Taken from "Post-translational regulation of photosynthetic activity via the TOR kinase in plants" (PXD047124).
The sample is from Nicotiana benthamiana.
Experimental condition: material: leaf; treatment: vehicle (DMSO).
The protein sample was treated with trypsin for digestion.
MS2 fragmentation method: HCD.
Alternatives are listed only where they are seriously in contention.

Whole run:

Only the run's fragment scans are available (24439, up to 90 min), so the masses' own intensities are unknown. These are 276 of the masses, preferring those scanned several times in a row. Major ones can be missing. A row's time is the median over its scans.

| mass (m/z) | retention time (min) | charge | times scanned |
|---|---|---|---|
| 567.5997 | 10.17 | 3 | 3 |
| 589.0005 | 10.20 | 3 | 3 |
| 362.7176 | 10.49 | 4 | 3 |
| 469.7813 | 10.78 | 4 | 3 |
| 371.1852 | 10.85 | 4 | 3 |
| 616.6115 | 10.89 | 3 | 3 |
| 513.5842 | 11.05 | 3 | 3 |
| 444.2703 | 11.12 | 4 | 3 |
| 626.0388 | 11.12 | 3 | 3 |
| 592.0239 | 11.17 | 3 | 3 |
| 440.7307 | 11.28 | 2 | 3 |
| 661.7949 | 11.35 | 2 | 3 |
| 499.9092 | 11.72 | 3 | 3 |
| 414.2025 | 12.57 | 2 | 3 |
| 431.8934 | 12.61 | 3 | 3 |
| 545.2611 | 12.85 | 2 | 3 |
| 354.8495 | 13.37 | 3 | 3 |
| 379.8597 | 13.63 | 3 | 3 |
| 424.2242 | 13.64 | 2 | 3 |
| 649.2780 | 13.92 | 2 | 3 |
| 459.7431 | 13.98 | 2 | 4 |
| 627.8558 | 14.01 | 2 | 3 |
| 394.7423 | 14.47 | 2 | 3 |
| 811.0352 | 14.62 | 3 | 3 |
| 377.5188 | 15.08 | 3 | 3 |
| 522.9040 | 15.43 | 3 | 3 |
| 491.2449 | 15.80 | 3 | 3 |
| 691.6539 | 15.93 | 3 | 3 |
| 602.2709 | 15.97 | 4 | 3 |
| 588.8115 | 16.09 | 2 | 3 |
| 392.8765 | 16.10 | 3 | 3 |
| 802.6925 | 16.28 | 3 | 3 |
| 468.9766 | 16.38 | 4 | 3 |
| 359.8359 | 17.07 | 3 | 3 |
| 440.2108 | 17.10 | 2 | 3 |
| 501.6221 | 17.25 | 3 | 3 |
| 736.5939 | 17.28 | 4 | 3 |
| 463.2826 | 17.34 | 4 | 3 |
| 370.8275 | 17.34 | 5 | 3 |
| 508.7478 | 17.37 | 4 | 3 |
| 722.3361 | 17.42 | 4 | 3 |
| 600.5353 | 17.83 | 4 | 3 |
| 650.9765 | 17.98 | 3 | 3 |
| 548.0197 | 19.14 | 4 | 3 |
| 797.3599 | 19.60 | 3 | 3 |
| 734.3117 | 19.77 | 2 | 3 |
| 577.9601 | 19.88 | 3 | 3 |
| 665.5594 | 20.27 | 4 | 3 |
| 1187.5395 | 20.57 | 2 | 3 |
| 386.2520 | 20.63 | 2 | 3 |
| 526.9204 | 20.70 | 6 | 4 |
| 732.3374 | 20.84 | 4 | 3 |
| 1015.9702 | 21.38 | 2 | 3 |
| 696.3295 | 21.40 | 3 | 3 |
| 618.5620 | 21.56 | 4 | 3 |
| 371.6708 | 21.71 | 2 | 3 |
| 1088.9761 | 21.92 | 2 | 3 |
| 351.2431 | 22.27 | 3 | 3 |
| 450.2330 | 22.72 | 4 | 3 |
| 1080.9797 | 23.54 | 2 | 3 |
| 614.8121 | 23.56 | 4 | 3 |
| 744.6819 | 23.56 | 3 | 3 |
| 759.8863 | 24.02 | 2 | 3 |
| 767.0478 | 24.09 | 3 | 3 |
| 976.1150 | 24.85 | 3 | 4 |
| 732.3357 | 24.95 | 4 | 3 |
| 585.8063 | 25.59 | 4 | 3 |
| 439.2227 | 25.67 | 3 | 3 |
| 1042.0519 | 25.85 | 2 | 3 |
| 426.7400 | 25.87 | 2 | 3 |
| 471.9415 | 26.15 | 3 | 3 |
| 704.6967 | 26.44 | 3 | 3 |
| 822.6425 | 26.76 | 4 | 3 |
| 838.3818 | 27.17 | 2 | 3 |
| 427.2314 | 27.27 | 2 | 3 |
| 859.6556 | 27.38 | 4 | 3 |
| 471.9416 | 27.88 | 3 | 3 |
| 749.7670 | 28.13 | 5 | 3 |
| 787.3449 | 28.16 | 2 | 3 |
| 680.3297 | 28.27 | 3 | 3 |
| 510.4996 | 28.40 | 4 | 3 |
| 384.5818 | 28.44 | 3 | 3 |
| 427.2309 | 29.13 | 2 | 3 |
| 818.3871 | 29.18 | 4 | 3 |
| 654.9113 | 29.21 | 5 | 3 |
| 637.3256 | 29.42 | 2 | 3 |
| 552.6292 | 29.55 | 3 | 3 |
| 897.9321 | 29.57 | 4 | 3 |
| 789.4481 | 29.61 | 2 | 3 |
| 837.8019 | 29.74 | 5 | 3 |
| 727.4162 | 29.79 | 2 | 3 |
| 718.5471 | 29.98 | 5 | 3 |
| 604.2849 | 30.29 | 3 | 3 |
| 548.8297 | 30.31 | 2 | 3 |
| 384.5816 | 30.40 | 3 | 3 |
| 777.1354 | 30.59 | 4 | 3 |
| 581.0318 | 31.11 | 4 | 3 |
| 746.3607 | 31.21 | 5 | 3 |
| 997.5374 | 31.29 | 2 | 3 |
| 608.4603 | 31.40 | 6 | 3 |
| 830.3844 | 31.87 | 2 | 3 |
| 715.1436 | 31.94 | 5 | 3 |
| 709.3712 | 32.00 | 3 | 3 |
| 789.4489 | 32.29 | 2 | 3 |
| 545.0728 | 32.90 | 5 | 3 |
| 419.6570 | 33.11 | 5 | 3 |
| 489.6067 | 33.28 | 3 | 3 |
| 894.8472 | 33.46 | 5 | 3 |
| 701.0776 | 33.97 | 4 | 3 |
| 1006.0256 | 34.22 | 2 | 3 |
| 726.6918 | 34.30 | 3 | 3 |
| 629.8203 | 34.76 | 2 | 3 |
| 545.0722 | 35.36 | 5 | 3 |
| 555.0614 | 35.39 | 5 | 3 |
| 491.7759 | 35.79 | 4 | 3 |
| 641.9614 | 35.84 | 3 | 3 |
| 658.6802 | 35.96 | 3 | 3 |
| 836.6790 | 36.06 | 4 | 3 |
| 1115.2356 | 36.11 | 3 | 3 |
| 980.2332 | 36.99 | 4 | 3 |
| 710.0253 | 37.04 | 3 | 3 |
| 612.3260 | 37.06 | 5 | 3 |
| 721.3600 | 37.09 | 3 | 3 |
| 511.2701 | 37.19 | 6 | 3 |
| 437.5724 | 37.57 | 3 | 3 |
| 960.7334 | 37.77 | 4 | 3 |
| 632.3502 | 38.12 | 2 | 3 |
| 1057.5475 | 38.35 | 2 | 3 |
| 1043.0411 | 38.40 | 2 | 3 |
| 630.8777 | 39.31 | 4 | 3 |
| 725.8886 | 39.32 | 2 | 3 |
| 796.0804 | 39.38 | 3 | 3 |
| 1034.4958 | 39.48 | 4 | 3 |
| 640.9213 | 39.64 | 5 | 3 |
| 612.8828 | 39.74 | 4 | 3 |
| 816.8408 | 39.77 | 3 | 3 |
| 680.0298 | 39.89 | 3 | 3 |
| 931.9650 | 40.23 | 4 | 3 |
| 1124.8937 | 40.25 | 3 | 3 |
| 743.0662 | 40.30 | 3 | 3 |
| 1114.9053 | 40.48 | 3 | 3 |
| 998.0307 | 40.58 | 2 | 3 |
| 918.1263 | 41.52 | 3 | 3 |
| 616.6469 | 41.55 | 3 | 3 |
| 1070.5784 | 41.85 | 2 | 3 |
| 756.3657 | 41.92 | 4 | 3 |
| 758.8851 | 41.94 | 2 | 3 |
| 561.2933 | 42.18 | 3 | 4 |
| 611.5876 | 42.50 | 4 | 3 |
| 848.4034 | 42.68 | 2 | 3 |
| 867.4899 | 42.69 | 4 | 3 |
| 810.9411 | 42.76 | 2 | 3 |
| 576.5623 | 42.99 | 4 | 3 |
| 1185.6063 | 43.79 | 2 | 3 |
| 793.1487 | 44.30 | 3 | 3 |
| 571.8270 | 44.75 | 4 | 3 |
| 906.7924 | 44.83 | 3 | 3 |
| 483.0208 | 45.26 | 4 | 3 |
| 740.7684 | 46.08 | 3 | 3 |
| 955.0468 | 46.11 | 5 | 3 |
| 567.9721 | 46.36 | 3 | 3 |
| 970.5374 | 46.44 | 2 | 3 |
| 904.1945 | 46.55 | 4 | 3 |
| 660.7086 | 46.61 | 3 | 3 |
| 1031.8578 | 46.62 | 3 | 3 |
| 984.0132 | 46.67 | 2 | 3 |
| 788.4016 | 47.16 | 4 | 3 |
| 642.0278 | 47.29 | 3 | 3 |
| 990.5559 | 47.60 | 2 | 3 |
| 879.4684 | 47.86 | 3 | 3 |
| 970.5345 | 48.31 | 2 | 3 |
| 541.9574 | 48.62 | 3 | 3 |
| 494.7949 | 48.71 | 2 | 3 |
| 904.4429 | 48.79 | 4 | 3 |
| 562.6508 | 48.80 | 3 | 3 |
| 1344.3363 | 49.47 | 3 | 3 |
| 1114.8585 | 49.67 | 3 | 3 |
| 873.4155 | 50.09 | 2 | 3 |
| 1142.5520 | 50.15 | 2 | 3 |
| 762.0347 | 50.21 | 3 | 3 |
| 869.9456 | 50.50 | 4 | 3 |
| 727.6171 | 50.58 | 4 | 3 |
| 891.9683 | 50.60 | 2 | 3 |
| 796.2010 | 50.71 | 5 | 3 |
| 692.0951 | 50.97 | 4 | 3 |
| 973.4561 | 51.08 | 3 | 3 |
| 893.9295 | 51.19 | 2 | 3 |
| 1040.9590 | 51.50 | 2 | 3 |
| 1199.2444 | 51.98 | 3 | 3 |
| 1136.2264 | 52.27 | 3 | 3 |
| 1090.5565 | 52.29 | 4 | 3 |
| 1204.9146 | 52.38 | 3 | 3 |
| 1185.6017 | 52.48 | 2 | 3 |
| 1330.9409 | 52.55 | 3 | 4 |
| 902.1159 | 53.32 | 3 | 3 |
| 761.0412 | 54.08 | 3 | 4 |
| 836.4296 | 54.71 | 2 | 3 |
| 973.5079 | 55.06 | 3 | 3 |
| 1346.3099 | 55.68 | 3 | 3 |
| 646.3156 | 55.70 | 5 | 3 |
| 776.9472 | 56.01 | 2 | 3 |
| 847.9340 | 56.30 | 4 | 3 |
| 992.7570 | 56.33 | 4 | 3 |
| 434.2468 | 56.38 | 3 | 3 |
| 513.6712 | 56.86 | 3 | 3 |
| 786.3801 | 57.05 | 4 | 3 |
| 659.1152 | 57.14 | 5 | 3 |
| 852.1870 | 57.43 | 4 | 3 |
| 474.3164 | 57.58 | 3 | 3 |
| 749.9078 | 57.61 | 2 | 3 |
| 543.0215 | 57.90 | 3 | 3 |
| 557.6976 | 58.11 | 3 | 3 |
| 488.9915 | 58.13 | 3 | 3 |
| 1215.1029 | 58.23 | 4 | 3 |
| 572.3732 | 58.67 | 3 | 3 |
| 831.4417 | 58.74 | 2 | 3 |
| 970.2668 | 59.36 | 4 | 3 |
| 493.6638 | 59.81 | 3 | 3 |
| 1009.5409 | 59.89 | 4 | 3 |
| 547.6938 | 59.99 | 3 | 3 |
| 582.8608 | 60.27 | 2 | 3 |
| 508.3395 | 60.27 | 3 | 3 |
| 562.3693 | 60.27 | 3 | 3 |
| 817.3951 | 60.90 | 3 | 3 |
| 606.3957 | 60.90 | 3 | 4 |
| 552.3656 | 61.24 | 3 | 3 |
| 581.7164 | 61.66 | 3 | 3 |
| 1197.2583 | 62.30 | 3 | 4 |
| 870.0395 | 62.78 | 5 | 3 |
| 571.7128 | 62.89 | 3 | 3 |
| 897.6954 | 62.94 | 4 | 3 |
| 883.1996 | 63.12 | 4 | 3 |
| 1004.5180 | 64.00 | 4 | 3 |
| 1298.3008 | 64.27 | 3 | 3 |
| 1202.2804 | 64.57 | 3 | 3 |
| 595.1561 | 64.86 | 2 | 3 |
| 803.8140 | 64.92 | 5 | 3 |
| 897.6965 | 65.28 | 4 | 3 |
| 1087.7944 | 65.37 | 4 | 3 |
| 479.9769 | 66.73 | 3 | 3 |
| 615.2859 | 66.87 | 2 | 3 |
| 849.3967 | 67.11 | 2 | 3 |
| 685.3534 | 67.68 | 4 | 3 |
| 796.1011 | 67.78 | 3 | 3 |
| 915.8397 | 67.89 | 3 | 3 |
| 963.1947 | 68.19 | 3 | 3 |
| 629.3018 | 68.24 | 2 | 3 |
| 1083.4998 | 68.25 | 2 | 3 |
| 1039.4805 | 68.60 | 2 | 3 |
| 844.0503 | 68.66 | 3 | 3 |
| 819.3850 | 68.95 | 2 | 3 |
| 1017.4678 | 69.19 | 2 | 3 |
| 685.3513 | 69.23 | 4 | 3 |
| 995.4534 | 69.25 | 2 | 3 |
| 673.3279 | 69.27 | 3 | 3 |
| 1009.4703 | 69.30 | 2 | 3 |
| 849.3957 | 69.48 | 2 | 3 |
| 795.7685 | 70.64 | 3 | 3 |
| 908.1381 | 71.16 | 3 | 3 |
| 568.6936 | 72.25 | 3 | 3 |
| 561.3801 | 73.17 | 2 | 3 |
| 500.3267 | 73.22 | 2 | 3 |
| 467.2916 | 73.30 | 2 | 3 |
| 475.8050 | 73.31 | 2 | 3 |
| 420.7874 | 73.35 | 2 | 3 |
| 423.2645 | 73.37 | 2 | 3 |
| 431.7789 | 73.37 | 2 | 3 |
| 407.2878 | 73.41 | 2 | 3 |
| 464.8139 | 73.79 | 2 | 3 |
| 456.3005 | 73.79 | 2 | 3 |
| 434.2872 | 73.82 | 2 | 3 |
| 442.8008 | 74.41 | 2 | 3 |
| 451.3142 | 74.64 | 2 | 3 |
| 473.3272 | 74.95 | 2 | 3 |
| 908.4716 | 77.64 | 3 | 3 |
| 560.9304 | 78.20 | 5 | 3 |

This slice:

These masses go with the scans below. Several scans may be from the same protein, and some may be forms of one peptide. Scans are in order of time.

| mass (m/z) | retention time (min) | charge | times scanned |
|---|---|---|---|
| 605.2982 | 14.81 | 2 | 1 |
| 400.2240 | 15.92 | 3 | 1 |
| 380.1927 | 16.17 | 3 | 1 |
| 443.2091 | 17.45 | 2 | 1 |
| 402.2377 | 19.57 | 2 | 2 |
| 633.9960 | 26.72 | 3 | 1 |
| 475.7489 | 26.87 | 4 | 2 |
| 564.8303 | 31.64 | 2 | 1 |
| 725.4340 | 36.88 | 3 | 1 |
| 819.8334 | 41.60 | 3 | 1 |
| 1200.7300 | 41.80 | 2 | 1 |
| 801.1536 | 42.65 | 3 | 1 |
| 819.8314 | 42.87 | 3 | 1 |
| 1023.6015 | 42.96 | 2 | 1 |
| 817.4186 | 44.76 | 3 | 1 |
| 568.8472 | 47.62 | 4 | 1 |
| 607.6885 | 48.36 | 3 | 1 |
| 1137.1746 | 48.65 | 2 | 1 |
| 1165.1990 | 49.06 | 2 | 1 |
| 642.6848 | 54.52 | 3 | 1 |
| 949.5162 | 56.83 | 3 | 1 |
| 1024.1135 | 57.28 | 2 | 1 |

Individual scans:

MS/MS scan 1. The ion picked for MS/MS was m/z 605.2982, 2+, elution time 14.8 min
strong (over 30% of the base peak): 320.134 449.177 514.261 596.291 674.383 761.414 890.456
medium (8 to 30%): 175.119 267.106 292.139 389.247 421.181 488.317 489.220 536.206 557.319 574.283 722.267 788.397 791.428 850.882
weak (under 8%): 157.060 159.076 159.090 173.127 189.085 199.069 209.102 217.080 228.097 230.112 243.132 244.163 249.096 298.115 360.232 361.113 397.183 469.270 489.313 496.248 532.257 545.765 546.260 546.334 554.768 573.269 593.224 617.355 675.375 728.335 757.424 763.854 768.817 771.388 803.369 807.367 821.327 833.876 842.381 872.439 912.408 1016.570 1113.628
ID: [Gln->pyro-Glu]-QAHESGEVRLT (confidence 0.99)
From: non-specific serine/threonine protein kinase (LOC104225891, A0A1U7WN32, Nicotiana sylvestris)
Ions assigned: 189.085 internal ES-CO, 199.069 internal ES-H2O, 209.102 internal AH, 217.080 internal ES, 249.096 internal HE-H2O, 267.106 internal HE, 292.139 a3, 320.134 b3, 389.247 y3, 421.181 a4, 449.177 b4, 488.317 y4, 489.220 b9++, 514.261 y9++, 536.206 b5, 545.765 b10++, 593.224 b6, 596.291 p-H2O++, 617.355 y5, 674.383 y6, 722.267 b7, 761.414 y7, 821.327 b8, 872.439 y8-H2O, 890.456 y8

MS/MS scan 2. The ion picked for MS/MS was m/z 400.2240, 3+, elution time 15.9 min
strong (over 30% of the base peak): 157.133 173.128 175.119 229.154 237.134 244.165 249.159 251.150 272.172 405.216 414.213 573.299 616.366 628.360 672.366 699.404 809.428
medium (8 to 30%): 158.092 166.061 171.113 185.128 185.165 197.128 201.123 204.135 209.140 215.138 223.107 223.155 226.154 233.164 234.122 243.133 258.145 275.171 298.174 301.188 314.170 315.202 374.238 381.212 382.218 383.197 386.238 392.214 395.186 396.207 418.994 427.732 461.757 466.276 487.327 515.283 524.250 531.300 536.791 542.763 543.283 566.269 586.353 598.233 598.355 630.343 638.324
ID: LYLHVGGNTPK (confidence 0.99)
From: Protein CYPRO4 (LOC104222906, A0A1U7VXM5, Nicotiana sylvestris)
Ions assigned: 226.154 y2-H2O, 244.165 y2, 249.159 a2, 396.207 y8-H2O++, 405.216 y8++, 414.213 internal YLH, 427.732 b8++, 461.757 y9++, 543.283 y10++, 573.299 y6, 672.366 y7, 809.428 y8

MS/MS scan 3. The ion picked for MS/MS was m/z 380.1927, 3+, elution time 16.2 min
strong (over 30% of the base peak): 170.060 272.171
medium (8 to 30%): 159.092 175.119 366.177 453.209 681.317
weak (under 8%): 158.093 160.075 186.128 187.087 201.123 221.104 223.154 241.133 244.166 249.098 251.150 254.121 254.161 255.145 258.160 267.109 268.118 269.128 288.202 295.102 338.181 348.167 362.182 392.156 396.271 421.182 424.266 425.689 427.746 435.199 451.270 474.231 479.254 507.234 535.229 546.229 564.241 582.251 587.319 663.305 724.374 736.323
ID: WVEHLSDPR (confidence 0.99)
From: Catalase isozyme 1 (CAT-1, P49319, Nicotiana tabacum)
Ions assigned: 158.093 y1-NH3, 159.092 W immonium, 175.119 y1, 201.123 internal LS, 223.154 internal HL-CO, 249.098 internal EH-H2O, 251.150 internal HL, 254.161 y2-H2O, 255.145 y2-NH3, 258.160 a2, 267.109 internal EH, 272.171 y2, 338.181 internal HLS, 348.167 internal VEH-H2O, 366.177 internal VEH, 453.209 internal HLSD, 474.231 y4, 587.319 y5, 724.374 y6

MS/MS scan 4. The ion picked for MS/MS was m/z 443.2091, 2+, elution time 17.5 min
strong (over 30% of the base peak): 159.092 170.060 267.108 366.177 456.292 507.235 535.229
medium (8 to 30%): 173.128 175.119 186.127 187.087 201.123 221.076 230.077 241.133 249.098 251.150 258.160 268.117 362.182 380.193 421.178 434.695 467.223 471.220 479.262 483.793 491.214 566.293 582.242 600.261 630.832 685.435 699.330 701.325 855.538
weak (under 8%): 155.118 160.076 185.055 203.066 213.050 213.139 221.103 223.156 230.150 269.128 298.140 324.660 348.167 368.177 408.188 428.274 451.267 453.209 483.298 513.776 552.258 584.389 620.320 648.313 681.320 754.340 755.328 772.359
ID: WVEHLSD (confidence 0.95)
From: Catalase isozyme 1 (CAT-1, P49319, Nicotiana tabacum)
Ions assigned: 159.092 W immonium, 203.066 y2-H2O, 221.076 y2, 258.160 a2, 348.167 internal VEH-H2O, 362.182 internal EHL-H2O, 366.177 internal VEH, 380.193 internal EHL, 434.695 p-NH3++, 453.209 y4-H2O, 467.223 internal EHLS, 471.220 y4, 479.262 internal VEHL, 552.258 b4, 600.261 y5, 681.320 y6-H2O, 699.330 y6

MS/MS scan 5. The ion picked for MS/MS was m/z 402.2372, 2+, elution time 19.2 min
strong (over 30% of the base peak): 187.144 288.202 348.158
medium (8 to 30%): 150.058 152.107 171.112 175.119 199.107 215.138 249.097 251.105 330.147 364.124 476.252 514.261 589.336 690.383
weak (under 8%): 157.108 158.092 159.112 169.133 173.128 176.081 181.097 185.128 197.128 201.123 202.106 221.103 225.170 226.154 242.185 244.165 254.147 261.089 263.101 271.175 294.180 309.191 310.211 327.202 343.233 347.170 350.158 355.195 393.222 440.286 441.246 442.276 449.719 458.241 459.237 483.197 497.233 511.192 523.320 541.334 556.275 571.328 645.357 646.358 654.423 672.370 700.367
ID: LTLKPTM (confidence 0.99)
From: Catalase isozyme 1 (CAT-1, P49319, Nicotiana tabacum)
Ions assigned: 150.058 y1, 171.112 internal PT-CO, 181.097 internal PT-H2O, 187.144 a2, 197.128 b2-H2O, 199.107 internal PT, 215.138 b2, 226.154 internal KP, 242.185 internal LK, 251.105 y2, 309.191 internal KPT-H2O, 310.211 b3-H2O, 327.202 internal KPT, 330.147 y3-H2O, 343.233 internal TLK, 348.158 y3, 440.286 internal TLKP, 458.241 y4-H2O, 476.252 y4, 571.328 y5-H2O, 589.336 y5, 672.370 y6-H2O, 690.383 y6

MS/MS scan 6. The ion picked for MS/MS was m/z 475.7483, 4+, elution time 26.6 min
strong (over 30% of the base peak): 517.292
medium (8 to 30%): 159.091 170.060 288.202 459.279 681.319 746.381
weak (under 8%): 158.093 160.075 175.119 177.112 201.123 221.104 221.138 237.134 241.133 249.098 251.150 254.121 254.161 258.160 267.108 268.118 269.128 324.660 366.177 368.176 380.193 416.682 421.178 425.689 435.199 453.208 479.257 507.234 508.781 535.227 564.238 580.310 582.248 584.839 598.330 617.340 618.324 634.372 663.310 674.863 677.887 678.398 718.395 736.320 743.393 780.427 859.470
ID: WVEHLSDPRVTYEIR (confidence 0.99)
From: Catalase isozyme 1 (CAT-1, P49319, Nicotiana tabacum)
Ions assigned: 158.093 y1-NH3, 159.091 W immonium, 175.119 y1, 201.123 internal LS, 249.098 internal EH-H2O, 251.150 internal HL, 254.161 internal PR, 258.160 a2, 267.108 internal EH, 288.202 y2, 366.177 internal VEH, 380.193 internal EHL, 453.208 internal HLSD, 479.257 internal VEHL, 508.781 y8-NH3++, 517.292 y8++, 580.310 y4, 617.340 internal PRVTY, 618.324 y10++, 674.863 y11++, 743.393 y12++, 746.381 internal PRVTYE, 780.427 y6

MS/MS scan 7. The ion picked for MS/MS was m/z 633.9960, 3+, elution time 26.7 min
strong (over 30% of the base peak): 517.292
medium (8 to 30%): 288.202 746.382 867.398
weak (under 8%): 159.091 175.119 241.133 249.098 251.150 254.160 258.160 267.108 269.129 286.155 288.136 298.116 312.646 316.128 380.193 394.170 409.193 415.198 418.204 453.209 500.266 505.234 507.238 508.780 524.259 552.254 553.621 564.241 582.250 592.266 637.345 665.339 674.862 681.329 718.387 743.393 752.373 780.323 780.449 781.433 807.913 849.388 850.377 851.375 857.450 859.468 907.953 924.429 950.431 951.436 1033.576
The same neutral mass as scan 6, in a different charge state and at about the same time. Shared peaks include that scan's y1, y2, y8++, y11++ and y12++.
ID: WVEHLSDPRVTYEIR (confidence 0.99)
From: Catalase isozyme 1 (CAT-1, P49319, Nicotiana tabacum)
Ions assigned: 159.091 W immonium, 175.119 y1, 249.098 internal EH-H2O, 251.150 internal HL, 254.160 internal PR, 258.160 a2, 267.108 internal EH, 286.155 b2, 288.202 y2, 380.193 internal EHL, 415.198 b3, 453.209 internal HLSD, 508.780 y8-NH3++, 517.292 y8++, 524.259 a4, 552.254 b4, 637.345 a5, 665.339 b5, 674.862 y11++, 743.393 y12++, 746.382 internal PRVTYE, 752.373 b6, 807.913 y13++, 849.388 b7-H2O, 857.450 y14++, 867.398 b7, 1033.576 y8

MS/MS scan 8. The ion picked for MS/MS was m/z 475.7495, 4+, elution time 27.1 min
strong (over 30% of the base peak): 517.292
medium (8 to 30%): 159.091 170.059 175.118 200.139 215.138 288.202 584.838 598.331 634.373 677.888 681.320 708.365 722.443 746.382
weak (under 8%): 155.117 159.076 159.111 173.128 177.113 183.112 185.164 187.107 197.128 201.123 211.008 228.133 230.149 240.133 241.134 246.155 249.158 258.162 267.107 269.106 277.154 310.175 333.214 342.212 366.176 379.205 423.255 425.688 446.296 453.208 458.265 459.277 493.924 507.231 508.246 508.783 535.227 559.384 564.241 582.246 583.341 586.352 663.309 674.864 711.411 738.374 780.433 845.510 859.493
Same neutral mass as scan 7, in a different charge state and at about the same time. The peaks in common include scan 7's y1, y2, y8++ and y11++.
ID: WVEHLSDPRVTYEIR (confidence 0.90)
From: Catalase isozyme 1 (CAT-1, P49319, Nicotiana tabacum)
Ions assigned: 159.091 W immonium, 175.118 y1, 258.162 a2, 288.202 y2, 366.176 internal VEH, 453.208 internal HLSD, 508.783 y8-NH3++, 517.292 y8++, 674.864 y11++, 746.382 internal PRVTYE

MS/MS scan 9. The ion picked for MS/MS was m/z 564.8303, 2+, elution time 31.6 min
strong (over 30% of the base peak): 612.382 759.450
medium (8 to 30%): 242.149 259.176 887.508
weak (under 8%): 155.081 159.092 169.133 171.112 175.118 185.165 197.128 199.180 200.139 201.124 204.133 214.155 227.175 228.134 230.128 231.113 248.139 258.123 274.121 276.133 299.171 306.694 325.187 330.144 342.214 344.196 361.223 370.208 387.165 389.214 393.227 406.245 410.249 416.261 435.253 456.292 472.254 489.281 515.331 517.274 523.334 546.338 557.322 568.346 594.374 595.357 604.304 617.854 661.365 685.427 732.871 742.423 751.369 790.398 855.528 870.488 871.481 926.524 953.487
ID: AGLQFPVGRIA (confidence 0.99)
From: Histone H2A (LOC104227668, A0A1U7WVK3, Nicotiana sylvestris)
Ions assigned: 169.133 internal PV-CO, 171.112 internal GL, 197.128 internal PV, 214.155 a3, 242.149 b3, 248.139 internal QF-CO, 276.133 internal QF, 299.171 internal GLQ, 306.694 y6++, 342.214 y3-NH3, 344.196 internal FPV, 370.208 b4, 389.214 internal LQF, 410.249 internal PVGR, 416.261 y4, 472.254 internal QFPV, 489.281 a5, 515.331 y5, 517.274 b5, 523.334 internal PVGRI, 595.357 y6-NH3, 612.382 y6, 742.423 y7-NH3, 759.450 y7, 870.488 y8-NH3, 887.508 y8, 926.524 b9

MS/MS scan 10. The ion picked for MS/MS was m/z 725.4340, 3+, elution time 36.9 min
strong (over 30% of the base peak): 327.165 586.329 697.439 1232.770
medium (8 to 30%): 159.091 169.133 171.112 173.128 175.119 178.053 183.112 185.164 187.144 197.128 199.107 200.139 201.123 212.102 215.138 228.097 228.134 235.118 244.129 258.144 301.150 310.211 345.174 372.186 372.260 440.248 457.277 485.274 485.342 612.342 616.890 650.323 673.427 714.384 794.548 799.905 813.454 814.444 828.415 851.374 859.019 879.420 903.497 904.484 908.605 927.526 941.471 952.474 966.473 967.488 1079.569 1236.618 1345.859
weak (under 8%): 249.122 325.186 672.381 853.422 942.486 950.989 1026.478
ID: SGVTIASGGVLPNINPVLLPKK (confidence 0.90)
From: Histone H2A (LOC104227668, A0A1U7WVK3, Nicotiana sylvestris)
Ions assigned: 244.129 b3, 258.144 internal GVT, 301.150 internal SGGV, 310.211 internal VLP, 325.186 internal LPN, 327.165 b4-H2O, 345.174 b4, 372.260 y3, 440.248 b5-H2O, 485.342 y4, 616.890 y11++, 673.427 y12++, 794.548 y7, 859.019 y17++, 1232.770 y11, 1345.859 y12

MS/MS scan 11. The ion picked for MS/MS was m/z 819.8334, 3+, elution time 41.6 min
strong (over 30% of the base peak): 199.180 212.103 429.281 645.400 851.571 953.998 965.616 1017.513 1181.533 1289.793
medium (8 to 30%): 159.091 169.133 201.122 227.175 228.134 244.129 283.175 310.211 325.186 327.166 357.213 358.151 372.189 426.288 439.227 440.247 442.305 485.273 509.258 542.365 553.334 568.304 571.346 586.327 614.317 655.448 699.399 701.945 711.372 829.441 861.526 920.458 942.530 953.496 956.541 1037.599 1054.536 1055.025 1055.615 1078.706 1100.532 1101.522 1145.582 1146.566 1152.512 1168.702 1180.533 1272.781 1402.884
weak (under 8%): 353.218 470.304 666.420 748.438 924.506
ID: LLSGVTIASGGVLPNINPVLLPK[Carbamidomethyl]K (confidence 0.70); alternatively anything else (confidence 0.30)
From: Histone H2A (LOC104227668, A0A1U7WVK3, Nicotiana sylvestris), if the peptide is right
Ions assigned: 199.180 a2, 201.122 internal LS, 212.103 internal PN, 227.175 b2, 228.134 internal NI, 244.129 internal SGV, 283.175 internal PK[Carbamidomethyl], 310.211 internal VLP, 325.186 internal LPN, 353.218 b4-H2O, 357.213 internal LSGV, 426.288 y7++, 429.281 y3, 439.227 internal PNIN, 442.305 a5, 470.304 b5, 542.365 y4, 553.334 b6-H2O, 571.346 b6, 645.400 y11++, 655.448 y5, 666.420 b7-H2O, 701.945 y12++, 851.571 y7, 956.541 b11, 965.616 y8, 1037.599 b12-H2O, 1055.615 b12, 1078.706 y9, 1168.702 b13, 1272.781 y11-NH3, 1289.793 y11, 1402.884 y12

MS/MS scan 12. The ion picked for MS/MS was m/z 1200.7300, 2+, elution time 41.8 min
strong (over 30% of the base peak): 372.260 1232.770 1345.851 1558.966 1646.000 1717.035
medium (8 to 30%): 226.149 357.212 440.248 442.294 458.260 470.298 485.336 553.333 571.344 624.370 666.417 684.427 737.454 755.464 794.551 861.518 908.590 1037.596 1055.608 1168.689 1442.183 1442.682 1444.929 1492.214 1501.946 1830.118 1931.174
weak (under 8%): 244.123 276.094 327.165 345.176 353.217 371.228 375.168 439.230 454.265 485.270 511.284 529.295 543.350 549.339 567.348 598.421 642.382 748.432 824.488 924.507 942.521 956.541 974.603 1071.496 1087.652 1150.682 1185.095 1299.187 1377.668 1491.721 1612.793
Against scan 10, this peptide measures about 226.17 Da heavier. Recurring here: that scan's y3, y7, y11 and y12. Shifted by that mass: scan 10's b3 to 470.298 (b5 here), b4 to 571.344 (b6 here).
ID: LLSGVTIASGGVLPNINPVLLPKK (confidence 0.99)
From: Histone H2A (LOC104227668, A0A1U7WVK3, Nicotiana sylvestris)
Ions assigned: 345.176 internal SGVT, 353.217 b4-H2O, 357.212 internal LSGV, 371.228 b4, 372.260 y3, 439.230 internal PNIN, 470.298 b5, 543.350 a6, 553.333 b6-H2O, 571.344 b6, 666.417 b7-H2O, 684.427 b7, 737.454 b8-H2O, 755.464 b8, 794.551 y7, 824.488 b9-H2O, 908.590 y8, 956.541 b11, 1037.596 b12-H2O, 1055.608 b12, 1087.652 y22++, 1150.682 b13-H2O, 1168.689 b13, 1232.770 y11, 1345.851 y12, 1444.929 y13, 1501.946 y14, 1558.966 y15, 1646.000 y16, 1717.035 y17, 1830.118 y18, 1931.174 y19

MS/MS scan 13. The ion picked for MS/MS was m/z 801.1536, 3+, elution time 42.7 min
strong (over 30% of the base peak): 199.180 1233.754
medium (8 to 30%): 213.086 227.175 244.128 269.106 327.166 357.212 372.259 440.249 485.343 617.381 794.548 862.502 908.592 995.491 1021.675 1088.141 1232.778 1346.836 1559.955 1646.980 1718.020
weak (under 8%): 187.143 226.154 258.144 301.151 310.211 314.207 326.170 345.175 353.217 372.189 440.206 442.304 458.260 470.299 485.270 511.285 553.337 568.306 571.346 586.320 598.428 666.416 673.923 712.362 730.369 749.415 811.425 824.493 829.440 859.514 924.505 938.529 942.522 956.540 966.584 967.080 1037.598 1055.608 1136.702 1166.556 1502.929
Against scan 12, the neutral mass is about 0.99 Da heavier. Recurring here: scan 12's b5, b6, b11, b12, y3, y7 and y8. Moved by the same mass: scan 12's y11 to 1233.754, y12 to 1346.836, y14 to 1502.929, y15 to 1559.955, y16 to 1646.980.
ID: LLSGVTIASGGVLPN[Deamidated]INPVLLPKK (confidence 0.99)
From: Histone H2A (LOC104227668, A0A1U7WVK3, Nicotiana sylvestris)
Ions assigned: 199.180 a2, 213.086 internal PN[Deamidated], 226.154 internal PK, 227.175 b2, 244.128 internal SGV, 258.144 internal LSG, 301.151 internal SGGV, 310.211 internal VLP, 314.207 b3, 326.170 internal LPN[Deamidated], 345.175 internal SGVT, 353.217 b4-H2O, 357.212 internal LSGV, 372.259 y3, 442.304 a5, 470.299 b5, 485.343 y4, 553.337 b6-H2O, 571.346 b6, 598.428 y5, 617.381 y11++, 666.416 b7-H2O, 673.923 y12++, 794.548 y7, 824.493 b9-H2O, 859.514 y17++, 908.592 y8, 938.529 b11-H2O, 956.540 b11, 966.584 y19++, 967.080 y19++ isotope, 1021.675 y9, 1037.598 b12-H2O, 1055.608 b12, 1088.141 y22++, 1136.702 y10, 1233.754 y11, 1346.836 y12, 1502.929 y14, 1559.955 y15, 1646.980 y16, 1718.020 y17

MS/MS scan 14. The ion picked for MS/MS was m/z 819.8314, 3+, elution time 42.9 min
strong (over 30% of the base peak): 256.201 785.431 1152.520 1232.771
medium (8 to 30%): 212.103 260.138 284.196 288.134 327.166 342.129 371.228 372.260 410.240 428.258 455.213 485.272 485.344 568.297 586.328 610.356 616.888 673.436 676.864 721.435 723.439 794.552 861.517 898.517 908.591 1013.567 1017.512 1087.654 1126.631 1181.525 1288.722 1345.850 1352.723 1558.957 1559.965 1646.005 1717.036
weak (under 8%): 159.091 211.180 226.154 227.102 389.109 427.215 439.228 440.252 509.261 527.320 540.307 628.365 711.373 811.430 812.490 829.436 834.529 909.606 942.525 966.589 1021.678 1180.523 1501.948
Against scan 12, this peptide measures about 57.03 Da heavier. The peaks in common include that scan's y8, y11, y12, y14, y15, y16, y17 and y22++. Shifted by that mass: that scan's b4 to 428.258, b5 to 527.320, b6 to 628.365, b8 to 812.490, b11 to 1013.567.
ID: [Carbamidomethyl]-LLSGVTIASGGVLPNINPVLLPKK (confidence 0.70); alternatively anything else (confidence 0.30)
From: Histone H2A (LOC104227668, A0A1U7WVK3, Nicotiana sylvestris), if the peptide is right
Ions assigned: 212.103 internal PN, 226.154 internal PK, 256.201 a2, 284.196 b2, 371.228 b3, 372.260 y3, 410.240 b4-H2O, 428.258 b4, 439.228 internal PNIN, 485.344 y4, 527.320 b5, 610.356 b6-H2O, 616.888 y11++, 628.365 b6, 673.436 y12++, 723.439 b7-H2O, 794.552 y7, 812.490 b8, 908.591 y8, 1013.567 b11, 1021.678 y9, 1087.654 y22++, 1232.771 y11, 1345.850 y12, 1501.948 y14, 1558.957 y15, 1559.965 y15 isotope, 1646.005 y16, 1717.036 y17

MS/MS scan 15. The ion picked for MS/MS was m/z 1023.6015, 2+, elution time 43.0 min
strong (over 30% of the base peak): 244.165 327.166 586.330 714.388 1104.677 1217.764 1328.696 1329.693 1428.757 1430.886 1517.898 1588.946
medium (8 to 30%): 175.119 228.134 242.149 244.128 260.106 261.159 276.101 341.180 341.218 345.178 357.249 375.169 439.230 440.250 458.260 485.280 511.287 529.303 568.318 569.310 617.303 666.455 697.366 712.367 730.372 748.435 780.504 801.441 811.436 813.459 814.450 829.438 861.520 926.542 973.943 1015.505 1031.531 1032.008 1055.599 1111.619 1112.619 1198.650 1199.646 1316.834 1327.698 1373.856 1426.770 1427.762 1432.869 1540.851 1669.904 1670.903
Compared with scan 10, this peptide measures about 128.09 Da lighter. The peaks in common include that scan's b3 and b4. Moved by the same mass: that scan's y3 to 244.165 (y2 here), y4 to 357.249 (y3 here), y7 to 666.455 (y6 here), y11 to 1104.677 (y10 here), y12 to 1217.764 (y11 here).
ID: SGVTIASGGVLPNINPVLLPK (confidence 0.99)
From: Histone H2A (LOC104227668, A0A1U7WVK3, Nicotiana sylvestris)
Ions assigned: 228.134 internal NI, 244.128 b3, 244.165 y2, 327.166 b4-H2O, 345.178 b4, 357.249 y3, 439.230 internal PNIN, 440.250 b5-H2O, 458.260 b5, 511.287 b6-H2O, 529.303 b6, 666.455 y6, 712.367 b9-H2O, 730.372 b9, 780.504 y7, 801.441 a10, 811.436 b10-H2O, 829.438 b10, 1104.677 y10, 1217.764 y11, 1316.834 y12, 1373.856 y13, 1430.886 y14, 1517.898 y15, 1588.946 y16

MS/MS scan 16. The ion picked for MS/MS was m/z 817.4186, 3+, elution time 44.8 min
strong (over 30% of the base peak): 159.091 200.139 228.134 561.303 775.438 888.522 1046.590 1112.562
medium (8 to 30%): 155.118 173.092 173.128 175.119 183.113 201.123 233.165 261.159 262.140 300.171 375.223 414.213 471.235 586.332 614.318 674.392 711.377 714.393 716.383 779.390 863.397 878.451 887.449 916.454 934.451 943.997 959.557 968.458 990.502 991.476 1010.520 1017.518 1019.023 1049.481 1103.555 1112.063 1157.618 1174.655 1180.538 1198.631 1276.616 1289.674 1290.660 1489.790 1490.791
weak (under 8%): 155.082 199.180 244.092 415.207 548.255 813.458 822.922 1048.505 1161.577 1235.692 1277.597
ID: NLWGPQHQSLDQSALTIWLDK (confidence 0.99)
From: Xyloglucan endotransglucosylase/hydrolase (LOC104217377, A0A1U7VVF6, Nicotiana sylvestris)
Ions assigned: 155.082 internal GP, 159.091 W immonium, 173.128 internal SL-CO, 183.113 internal SL-H2O, 200.139 a2, 201.123 internal SL, 228.134 b2, 244.092 internal DQ, 262.140 y2, 300.171 internal LW, 375.223 y3, 414.213 b3, 471.235 b4, 561.303 y4, 674.392 y5, 775.438 y6, 888.522 y7, 959.557 y8, 990.502 y17++, 1010.520 y18-NH3++, 1019.023 y18++, 1046.590 y9, 1048.505 b9, 1103.555 y19-NH3++, 1112.063 y19++, 1112.562 y19++ isotope, 1157.618 y10-NH3, 1161.577 b10, 1174.655 y10, 1276.616 b11, 1289.674 y11, 1489.790 y13, 1490.791 y13 isotope

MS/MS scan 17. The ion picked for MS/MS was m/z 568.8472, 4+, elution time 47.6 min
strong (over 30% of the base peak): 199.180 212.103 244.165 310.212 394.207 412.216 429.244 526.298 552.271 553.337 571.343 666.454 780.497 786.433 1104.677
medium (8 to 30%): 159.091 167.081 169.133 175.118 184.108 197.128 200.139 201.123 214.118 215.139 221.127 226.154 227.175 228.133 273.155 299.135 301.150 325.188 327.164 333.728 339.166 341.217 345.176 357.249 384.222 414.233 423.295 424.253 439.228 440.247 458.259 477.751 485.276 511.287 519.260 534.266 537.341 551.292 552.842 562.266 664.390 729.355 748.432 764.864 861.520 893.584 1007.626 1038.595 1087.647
Relative to scan 12, the neutral mass is about 128.09 Da lighter. Recurring here: scan 12's b6. Shifted by that mass: scan 12's y7 to 666.454 (y6 here), y8 to 780.497 (y7 here), y11 to 1104.677 (y10 here).
ID: LLSGVTIASGGVLPNINPVLLPK (confidence 0.90)
From: Histone H2A (LOC104227668, A0A1U7WVK3, Nicotiana sylvestris)
Ions assigned: 199.180 a2, 214.118 internal GGV, 226.154 y2-H2O, 227.175 b2, 244.165 y2, 301.150 internal SGGV, 310.212 internal VLP, 325.188 internal LPN, 333.728 y6++, 345.176 internal SGVT, 357.249 y3, 423.295 internal PVLL, 424.253 internal VLPN, 439.228 internal PNIN, 552.842 y10++, 553.337 b6-H2O, 571.343 b6, 666.454 y6, 780.497 y7, 893.584 y8, 1007.626 y9, 1087.647 y10-NH3, 1104.677 y10

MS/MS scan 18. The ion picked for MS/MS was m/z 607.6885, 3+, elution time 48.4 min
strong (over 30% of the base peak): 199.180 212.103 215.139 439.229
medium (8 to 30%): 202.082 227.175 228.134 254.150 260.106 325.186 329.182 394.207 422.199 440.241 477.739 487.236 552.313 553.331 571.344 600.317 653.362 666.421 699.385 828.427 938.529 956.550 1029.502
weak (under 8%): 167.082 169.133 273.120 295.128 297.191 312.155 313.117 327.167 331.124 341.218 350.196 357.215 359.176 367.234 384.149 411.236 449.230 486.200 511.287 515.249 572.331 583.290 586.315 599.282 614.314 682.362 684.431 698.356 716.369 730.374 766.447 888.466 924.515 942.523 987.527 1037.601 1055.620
Relative to scan 17, the neutral mass is about 451.32 Da lighter. Recurring here: that scan's b2 and b6. Shifted by that mass: that scan's y6 to 215.139 (y2 here), y7 to 329.182 (y3 here), y10 to 653.362 (y6 here).
ID: LLSGVTIASGGVLPNINPV (confidence 0.90)
From: Histone H2A (LOC104227668, A0A1U7WVK3, Nicotiana sylvestris)
Ions assigned: 199.180 a2, 202.082 internal SGG, 215.139 y2, 227.175 b2, 273.120 internal ASGG, 312.155 y3-NH3, 325.186 internal LPN, 329.182 y3, 357.215 internal LSGV, 367.234 internal GVLP, 439.229 internal PNIN, 553.331 b6-H2O, 571.344 b6, 653.362 y6, 666.421 b7-H2O, 684.431 b7, 766.447 y7, 938.529 b11-H2O, 956.550 b11, 1037.601 b12-H2O, 1055.620 b12

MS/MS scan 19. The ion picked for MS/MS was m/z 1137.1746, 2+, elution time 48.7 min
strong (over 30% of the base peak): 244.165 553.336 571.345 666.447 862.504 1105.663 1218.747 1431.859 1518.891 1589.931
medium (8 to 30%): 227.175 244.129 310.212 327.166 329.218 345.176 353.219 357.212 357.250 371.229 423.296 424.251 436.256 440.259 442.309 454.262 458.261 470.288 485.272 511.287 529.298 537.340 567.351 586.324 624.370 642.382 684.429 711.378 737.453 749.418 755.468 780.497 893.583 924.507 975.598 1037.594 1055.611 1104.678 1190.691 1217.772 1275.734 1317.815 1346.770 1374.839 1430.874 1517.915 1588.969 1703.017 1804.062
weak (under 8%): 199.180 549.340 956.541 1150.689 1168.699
Relative to scan 17, this peptide measures about 0.97 Da heavier. Recurring here: scan 17's b2, b6, y2, y3, y7 and y8. Shifted by that mass: scan 17's y10 to 1105.663.
ID: LLSGVTIASGGVLPN[Deamidated]INPVLLPK (confidence 0.98)
From: Histone H2A (LOC104227668, A0A1U7WVK3, Nicotiana sylvestris)
Ions assigned: 199.180 a2, 227.175 b2, 244.129 internal SGV, 244.165 y2, 310.212 internal VLP, 345.176 internal SGVT, 353.219 b4-H2O, 357.212 internal LSGV, 357.250 y3, 371.229 b4, 423.296 internal PVLL, 553.336 b6-H2O, 571.345 b6, 684.429 b7, 737.453 b8-H2O, 755.468 b8, 780.497 y7, 893.583 y8, 956.541 b11, 1037.594 b12-H2O, 1055.611 b12, 1105.663 y10, 1150.689 b13-H2O, 1168.699 b13, 1218.747 y11, 1317.815 y12, 1374.839 y13, 1431.859 y14, 1518.891 y15, 1589.931 y16, 1703.017 y17, 1804.062 y18

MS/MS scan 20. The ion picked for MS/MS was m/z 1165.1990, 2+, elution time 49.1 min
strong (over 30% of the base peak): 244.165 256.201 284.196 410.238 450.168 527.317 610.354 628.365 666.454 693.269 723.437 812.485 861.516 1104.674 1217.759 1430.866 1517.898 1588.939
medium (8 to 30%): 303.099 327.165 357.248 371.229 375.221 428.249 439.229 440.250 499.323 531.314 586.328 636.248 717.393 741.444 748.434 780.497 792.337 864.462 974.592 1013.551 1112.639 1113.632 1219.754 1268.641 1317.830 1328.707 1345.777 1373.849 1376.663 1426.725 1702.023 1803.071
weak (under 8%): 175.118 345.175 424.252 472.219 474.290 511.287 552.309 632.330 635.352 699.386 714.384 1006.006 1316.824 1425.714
Against scan 17, the neutral mass is about 57.02 Da heavier. Recurring here: scan 17's y2, y3, y6, y7 and y10. Moved by the same mass: that scan's b2 to 284.196, b6 to 628.365.
ID: [Carbamidomethyl]-LLSGVTIASGGVLPNINPVLLPK (confidence 0.75); alternatively anything else (confidence 0.25)
From: Histone H2A (LOC104227668, A0A1U7WVK3, Nicotiana sylvestris), if the peptide is right
Ions assigned: 244.165 y2, 256.201 a2, 284.196 b2, 345.175 internal SGVT, 357.248 y3, 371.229 b3, 410.238 b4-H2O, 424.252 internal VLPN, 428.249 b4, 439.229 internal PNIN, 499.323 a5, 527.317 b5, 610.354 b6-H2O, 628.365 b6, 635.352 internal PNINPV, 666.454 y6, 723.437 b7-H2O, 741.444 b7, 780.497 y7, 812.485 b8, 1013.551 b11, 1104.674 y10, 1217.759 y11, 1316.824 y12, 1317.830 y12 isotope, 1373.849 y13, 1430.866 y14, 1517.898 y15, 1588.939 y16, 1702.023 y17, 1803.071 y18

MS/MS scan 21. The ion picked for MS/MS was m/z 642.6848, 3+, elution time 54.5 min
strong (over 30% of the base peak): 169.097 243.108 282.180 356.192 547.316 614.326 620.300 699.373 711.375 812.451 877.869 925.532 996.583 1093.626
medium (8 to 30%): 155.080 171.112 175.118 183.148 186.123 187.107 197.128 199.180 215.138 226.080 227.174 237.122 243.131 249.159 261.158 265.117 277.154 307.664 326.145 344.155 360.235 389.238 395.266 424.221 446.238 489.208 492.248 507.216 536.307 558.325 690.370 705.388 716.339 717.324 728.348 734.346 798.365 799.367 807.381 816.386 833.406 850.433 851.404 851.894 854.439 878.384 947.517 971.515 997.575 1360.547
ID: NQTYLNVPAILYFLEK (confidence 0.99)
From: Small ribosomal subunit protein bS16c (rps16, Q3C1G1, Nicotiana sylvestris)
Ions assigned: 169.097 internal PA, 197.128 internal VP, 199.180 internal IL-CO, 215.138 internal LE-CO, 226.080 b2-NH3, 227.174 internal IL, 237.122 internal TY-CO, 243.108 b2, 243.131 internal LE, 249.159 internal YL-CO, 261.158 internal FL, 265.117 internal TY, 277.154 internal YL, 282.180 internal PAI, 326.145 b3-H2O, 344.155 b3, 389.238 y3, 395.266 internal PAIL, 424.221 internal LYF, 489.208 b4-H2O, 507.216 b4, 536.307 y4, 547.316 y9++, 558.325 internal PAILY, 620.300 b5, 699.373 y5, 716.339 b6-H2O, 717.324 b6-NH3, 734.346 b6, 812.451 y6, 816.386 b7-NH3, 833.406 b7, 925.532 y7, 996.583 y8, 1093.626 y9

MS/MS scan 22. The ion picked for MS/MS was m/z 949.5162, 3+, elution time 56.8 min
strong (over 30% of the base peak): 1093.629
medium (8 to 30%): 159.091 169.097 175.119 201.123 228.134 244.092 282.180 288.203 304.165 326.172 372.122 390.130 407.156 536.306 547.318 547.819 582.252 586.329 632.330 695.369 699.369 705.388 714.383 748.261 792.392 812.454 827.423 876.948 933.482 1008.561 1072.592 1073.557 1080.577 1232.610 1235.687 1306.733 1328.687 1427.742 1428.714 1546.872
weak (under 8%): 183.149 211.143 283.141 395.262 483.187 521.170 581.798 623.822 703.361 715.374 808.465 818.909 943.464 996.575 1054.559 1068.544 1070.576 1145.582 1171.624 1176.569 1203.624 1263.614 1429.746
ID: VGFYDPIKNQTYLNVPAILYFLEK via the M+1 peak (confidence 0.99)
From: Small ribosomal subunit protein bS16c (rps16, Q3C1G1, Nicotiana sylvestris)
Ions assigned: 282.180 internal PAI, 304.165 b3, 326.172 internal DPI, 395.262 internal PAIL, 483.187 internal GFYD, 536.306 y4, 547.318 y9++, 547.819 y9++ isotope, 581.798 b10++, 582.252 b5, 699.369 y5, 792.392 b7, 812.454 y6, 818.909 b14-NH3++, 827.423 b14++, 876.948 b15++, 996.575 y8, 1093.629 y9, 1306.733 y11

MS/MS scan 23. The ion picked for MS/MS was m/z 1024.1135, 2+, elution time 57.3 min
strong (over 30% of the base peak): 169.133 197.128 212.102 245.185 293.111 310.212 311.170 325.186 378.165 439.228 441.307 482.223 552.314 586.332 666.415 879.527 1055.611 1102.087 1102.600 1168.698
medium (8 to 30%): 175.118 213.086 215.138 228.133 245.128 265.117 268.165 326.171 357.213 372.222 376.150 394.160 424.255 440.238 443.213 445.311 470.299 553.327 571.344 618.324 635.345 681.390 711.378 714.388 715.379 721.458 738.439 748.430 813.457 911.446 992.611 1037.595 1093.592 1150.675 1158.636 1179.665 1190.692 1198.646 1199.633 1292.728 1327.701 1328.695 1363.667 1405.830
Relative to scan 17, this peptide measures about 225.15 Da lighter. Recurring here: scan 17's b6. Shifted by that mass: scan 17's y6 to 441.307 (y4 here), y10 to 879.527 (y8 here).
ID: LLSGVTIASGGVLPNINPVLL (confidence 0.90)
From: Histone H2A (LOC104227668, A0A1U7WVK3, Nicotiana sylvestris)
Ions assigned: 245.185 y2, 441.307 y4, 470.299 b5, 553.327 b6-H2O, 571.344 b6, 666.415 b7-H2O, 879.527 y8, 992.611 y9, 1037.595 b12-H2O, 1055.611 b12, 1150.675 b13-H2O, 1168.698 b13

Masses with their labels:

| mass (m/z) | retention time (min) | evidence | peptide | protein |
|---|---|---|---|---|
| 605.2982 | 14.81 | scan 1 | [Gln->pyro-Glu]-QAHESGEVRLT | non-specific serine/threonine protein kinase (A0A1U7WN32) |
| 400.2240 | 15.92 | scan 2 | LYLHVGGNTPK | Protein CYPRO4 (A0A1U7VXM5) |
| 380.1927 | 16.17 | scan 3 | WVEHLSDPR | CAT-1 |
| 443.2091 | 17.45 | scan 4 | WVEHLSD | CAT-1 |
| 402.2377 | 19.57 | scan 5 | LTLKPTM | CAT-1 |
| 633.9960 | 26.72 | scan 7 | WVEHLSDPRVTYEIR | CAT-1 |
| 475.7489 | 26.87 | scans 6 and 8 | WVEHLSDPRVTYEIR | CAT-1 |
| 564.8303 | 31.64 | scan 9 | AGLQFPVGRIA | Histone H2A (A0A1U7WVK3) |
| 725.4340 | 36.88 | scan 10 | SGVTIASGGVLPNINPVLLPKK | Histone H2A (A0A1U7WVK3) |
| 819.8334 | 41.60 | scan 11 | LLSGVTIASGGVLPNINPVLLPK[Carbamidomethyl]K (uncertain) | Histone H2A (A0A1U7WVK3), if the peptide is right |
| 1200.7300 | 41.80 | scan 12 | LLSGVTIASGGVLPNINPVLLPKK | Histone H2A (A0A1U7WVK3) |
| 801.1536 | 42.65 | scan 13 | LLSGVTIASGGVLPN[Deamidated]INPVLLPKK | Histone H2A (A0A1U7WVK3) |
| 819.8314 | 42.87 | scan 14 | [Carbamidomethyl]-LLSGVTIASGGVLPNINPVLLPKK (uncertain) | Histone H2A (A0A1U7WVK3), if the peptide is right |
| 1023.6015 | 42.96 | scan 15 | SGVTIASGGVLPNINPVLLPK | Histone H2A (A0A1U7WVK3) |
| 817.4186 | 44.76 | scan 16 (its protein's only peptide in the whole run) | NLWGPQHQSLDQSALTIWLDK | Xyloglucan endotransglucosylase/hydrolase (A0A1U7VVF6) (rests on one peptide) |
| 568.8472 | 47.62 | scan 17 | LLSGVTIASGGVLPNINPVLLPK | Histone H2A (A0A1U7WVK3) |
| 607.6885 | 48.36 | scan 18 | LLSGVTIASGGVLPNINPV | Histone H2A (A0A1U7WVK3) |
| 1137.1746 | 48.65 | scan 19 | LLSGVTIASGGVLPN[Deamidated]INPVLLPK | Histone H2A (A0A1U7WVK3) |
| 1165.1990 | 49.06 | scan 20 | [Carbamidomethyl]-LLSGVTIASGGVLPNINPVLLPK (uncertain) | Histone H2A (A0A1U7WVK3), if the peptide is right |
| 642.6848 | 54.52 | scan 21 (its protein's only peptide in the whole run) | NQTYLNVPAILYFLEK | rps16 (rests on one peptide) |
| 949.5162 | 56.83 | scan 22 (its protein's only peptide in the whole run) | VGFYDPIKNQTYLNVPAILYFLEK via the M+1 peak | rps16 (rests on one peptide) |
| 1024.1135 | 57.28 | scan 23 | LLSGVTIASGGVLPNINPVLL | Histone H2A (A0A1U7WVK3) |

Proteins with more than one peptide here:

- Scans 3, 4, 5, 6, 7 and 8: 4 peptides of Catalase isozyme 1 (CAT-1, P49319, Nicotiana tabacum). These scans cover residues 450-464 and 486-492 of its 492 residues.
- Scans 9, 10, 12, 13, 15, 17, 18, 19 and 23: 7 peptides of Histone H2A (LOC104227668, A0A1U7WVK3, Nicotiana sylvestris). These scans cover residues 30-40 and 105-128 of its 148 residues. Scans 11, 14 and 20 may belong here too.
- Scans 21 and 22: 2 peptides of Small ribosomal subunit protein bS16c (rps16, Q3C1G1, Nicotiana sylvestris). These scans cover residues 36-59 of its 85 residues.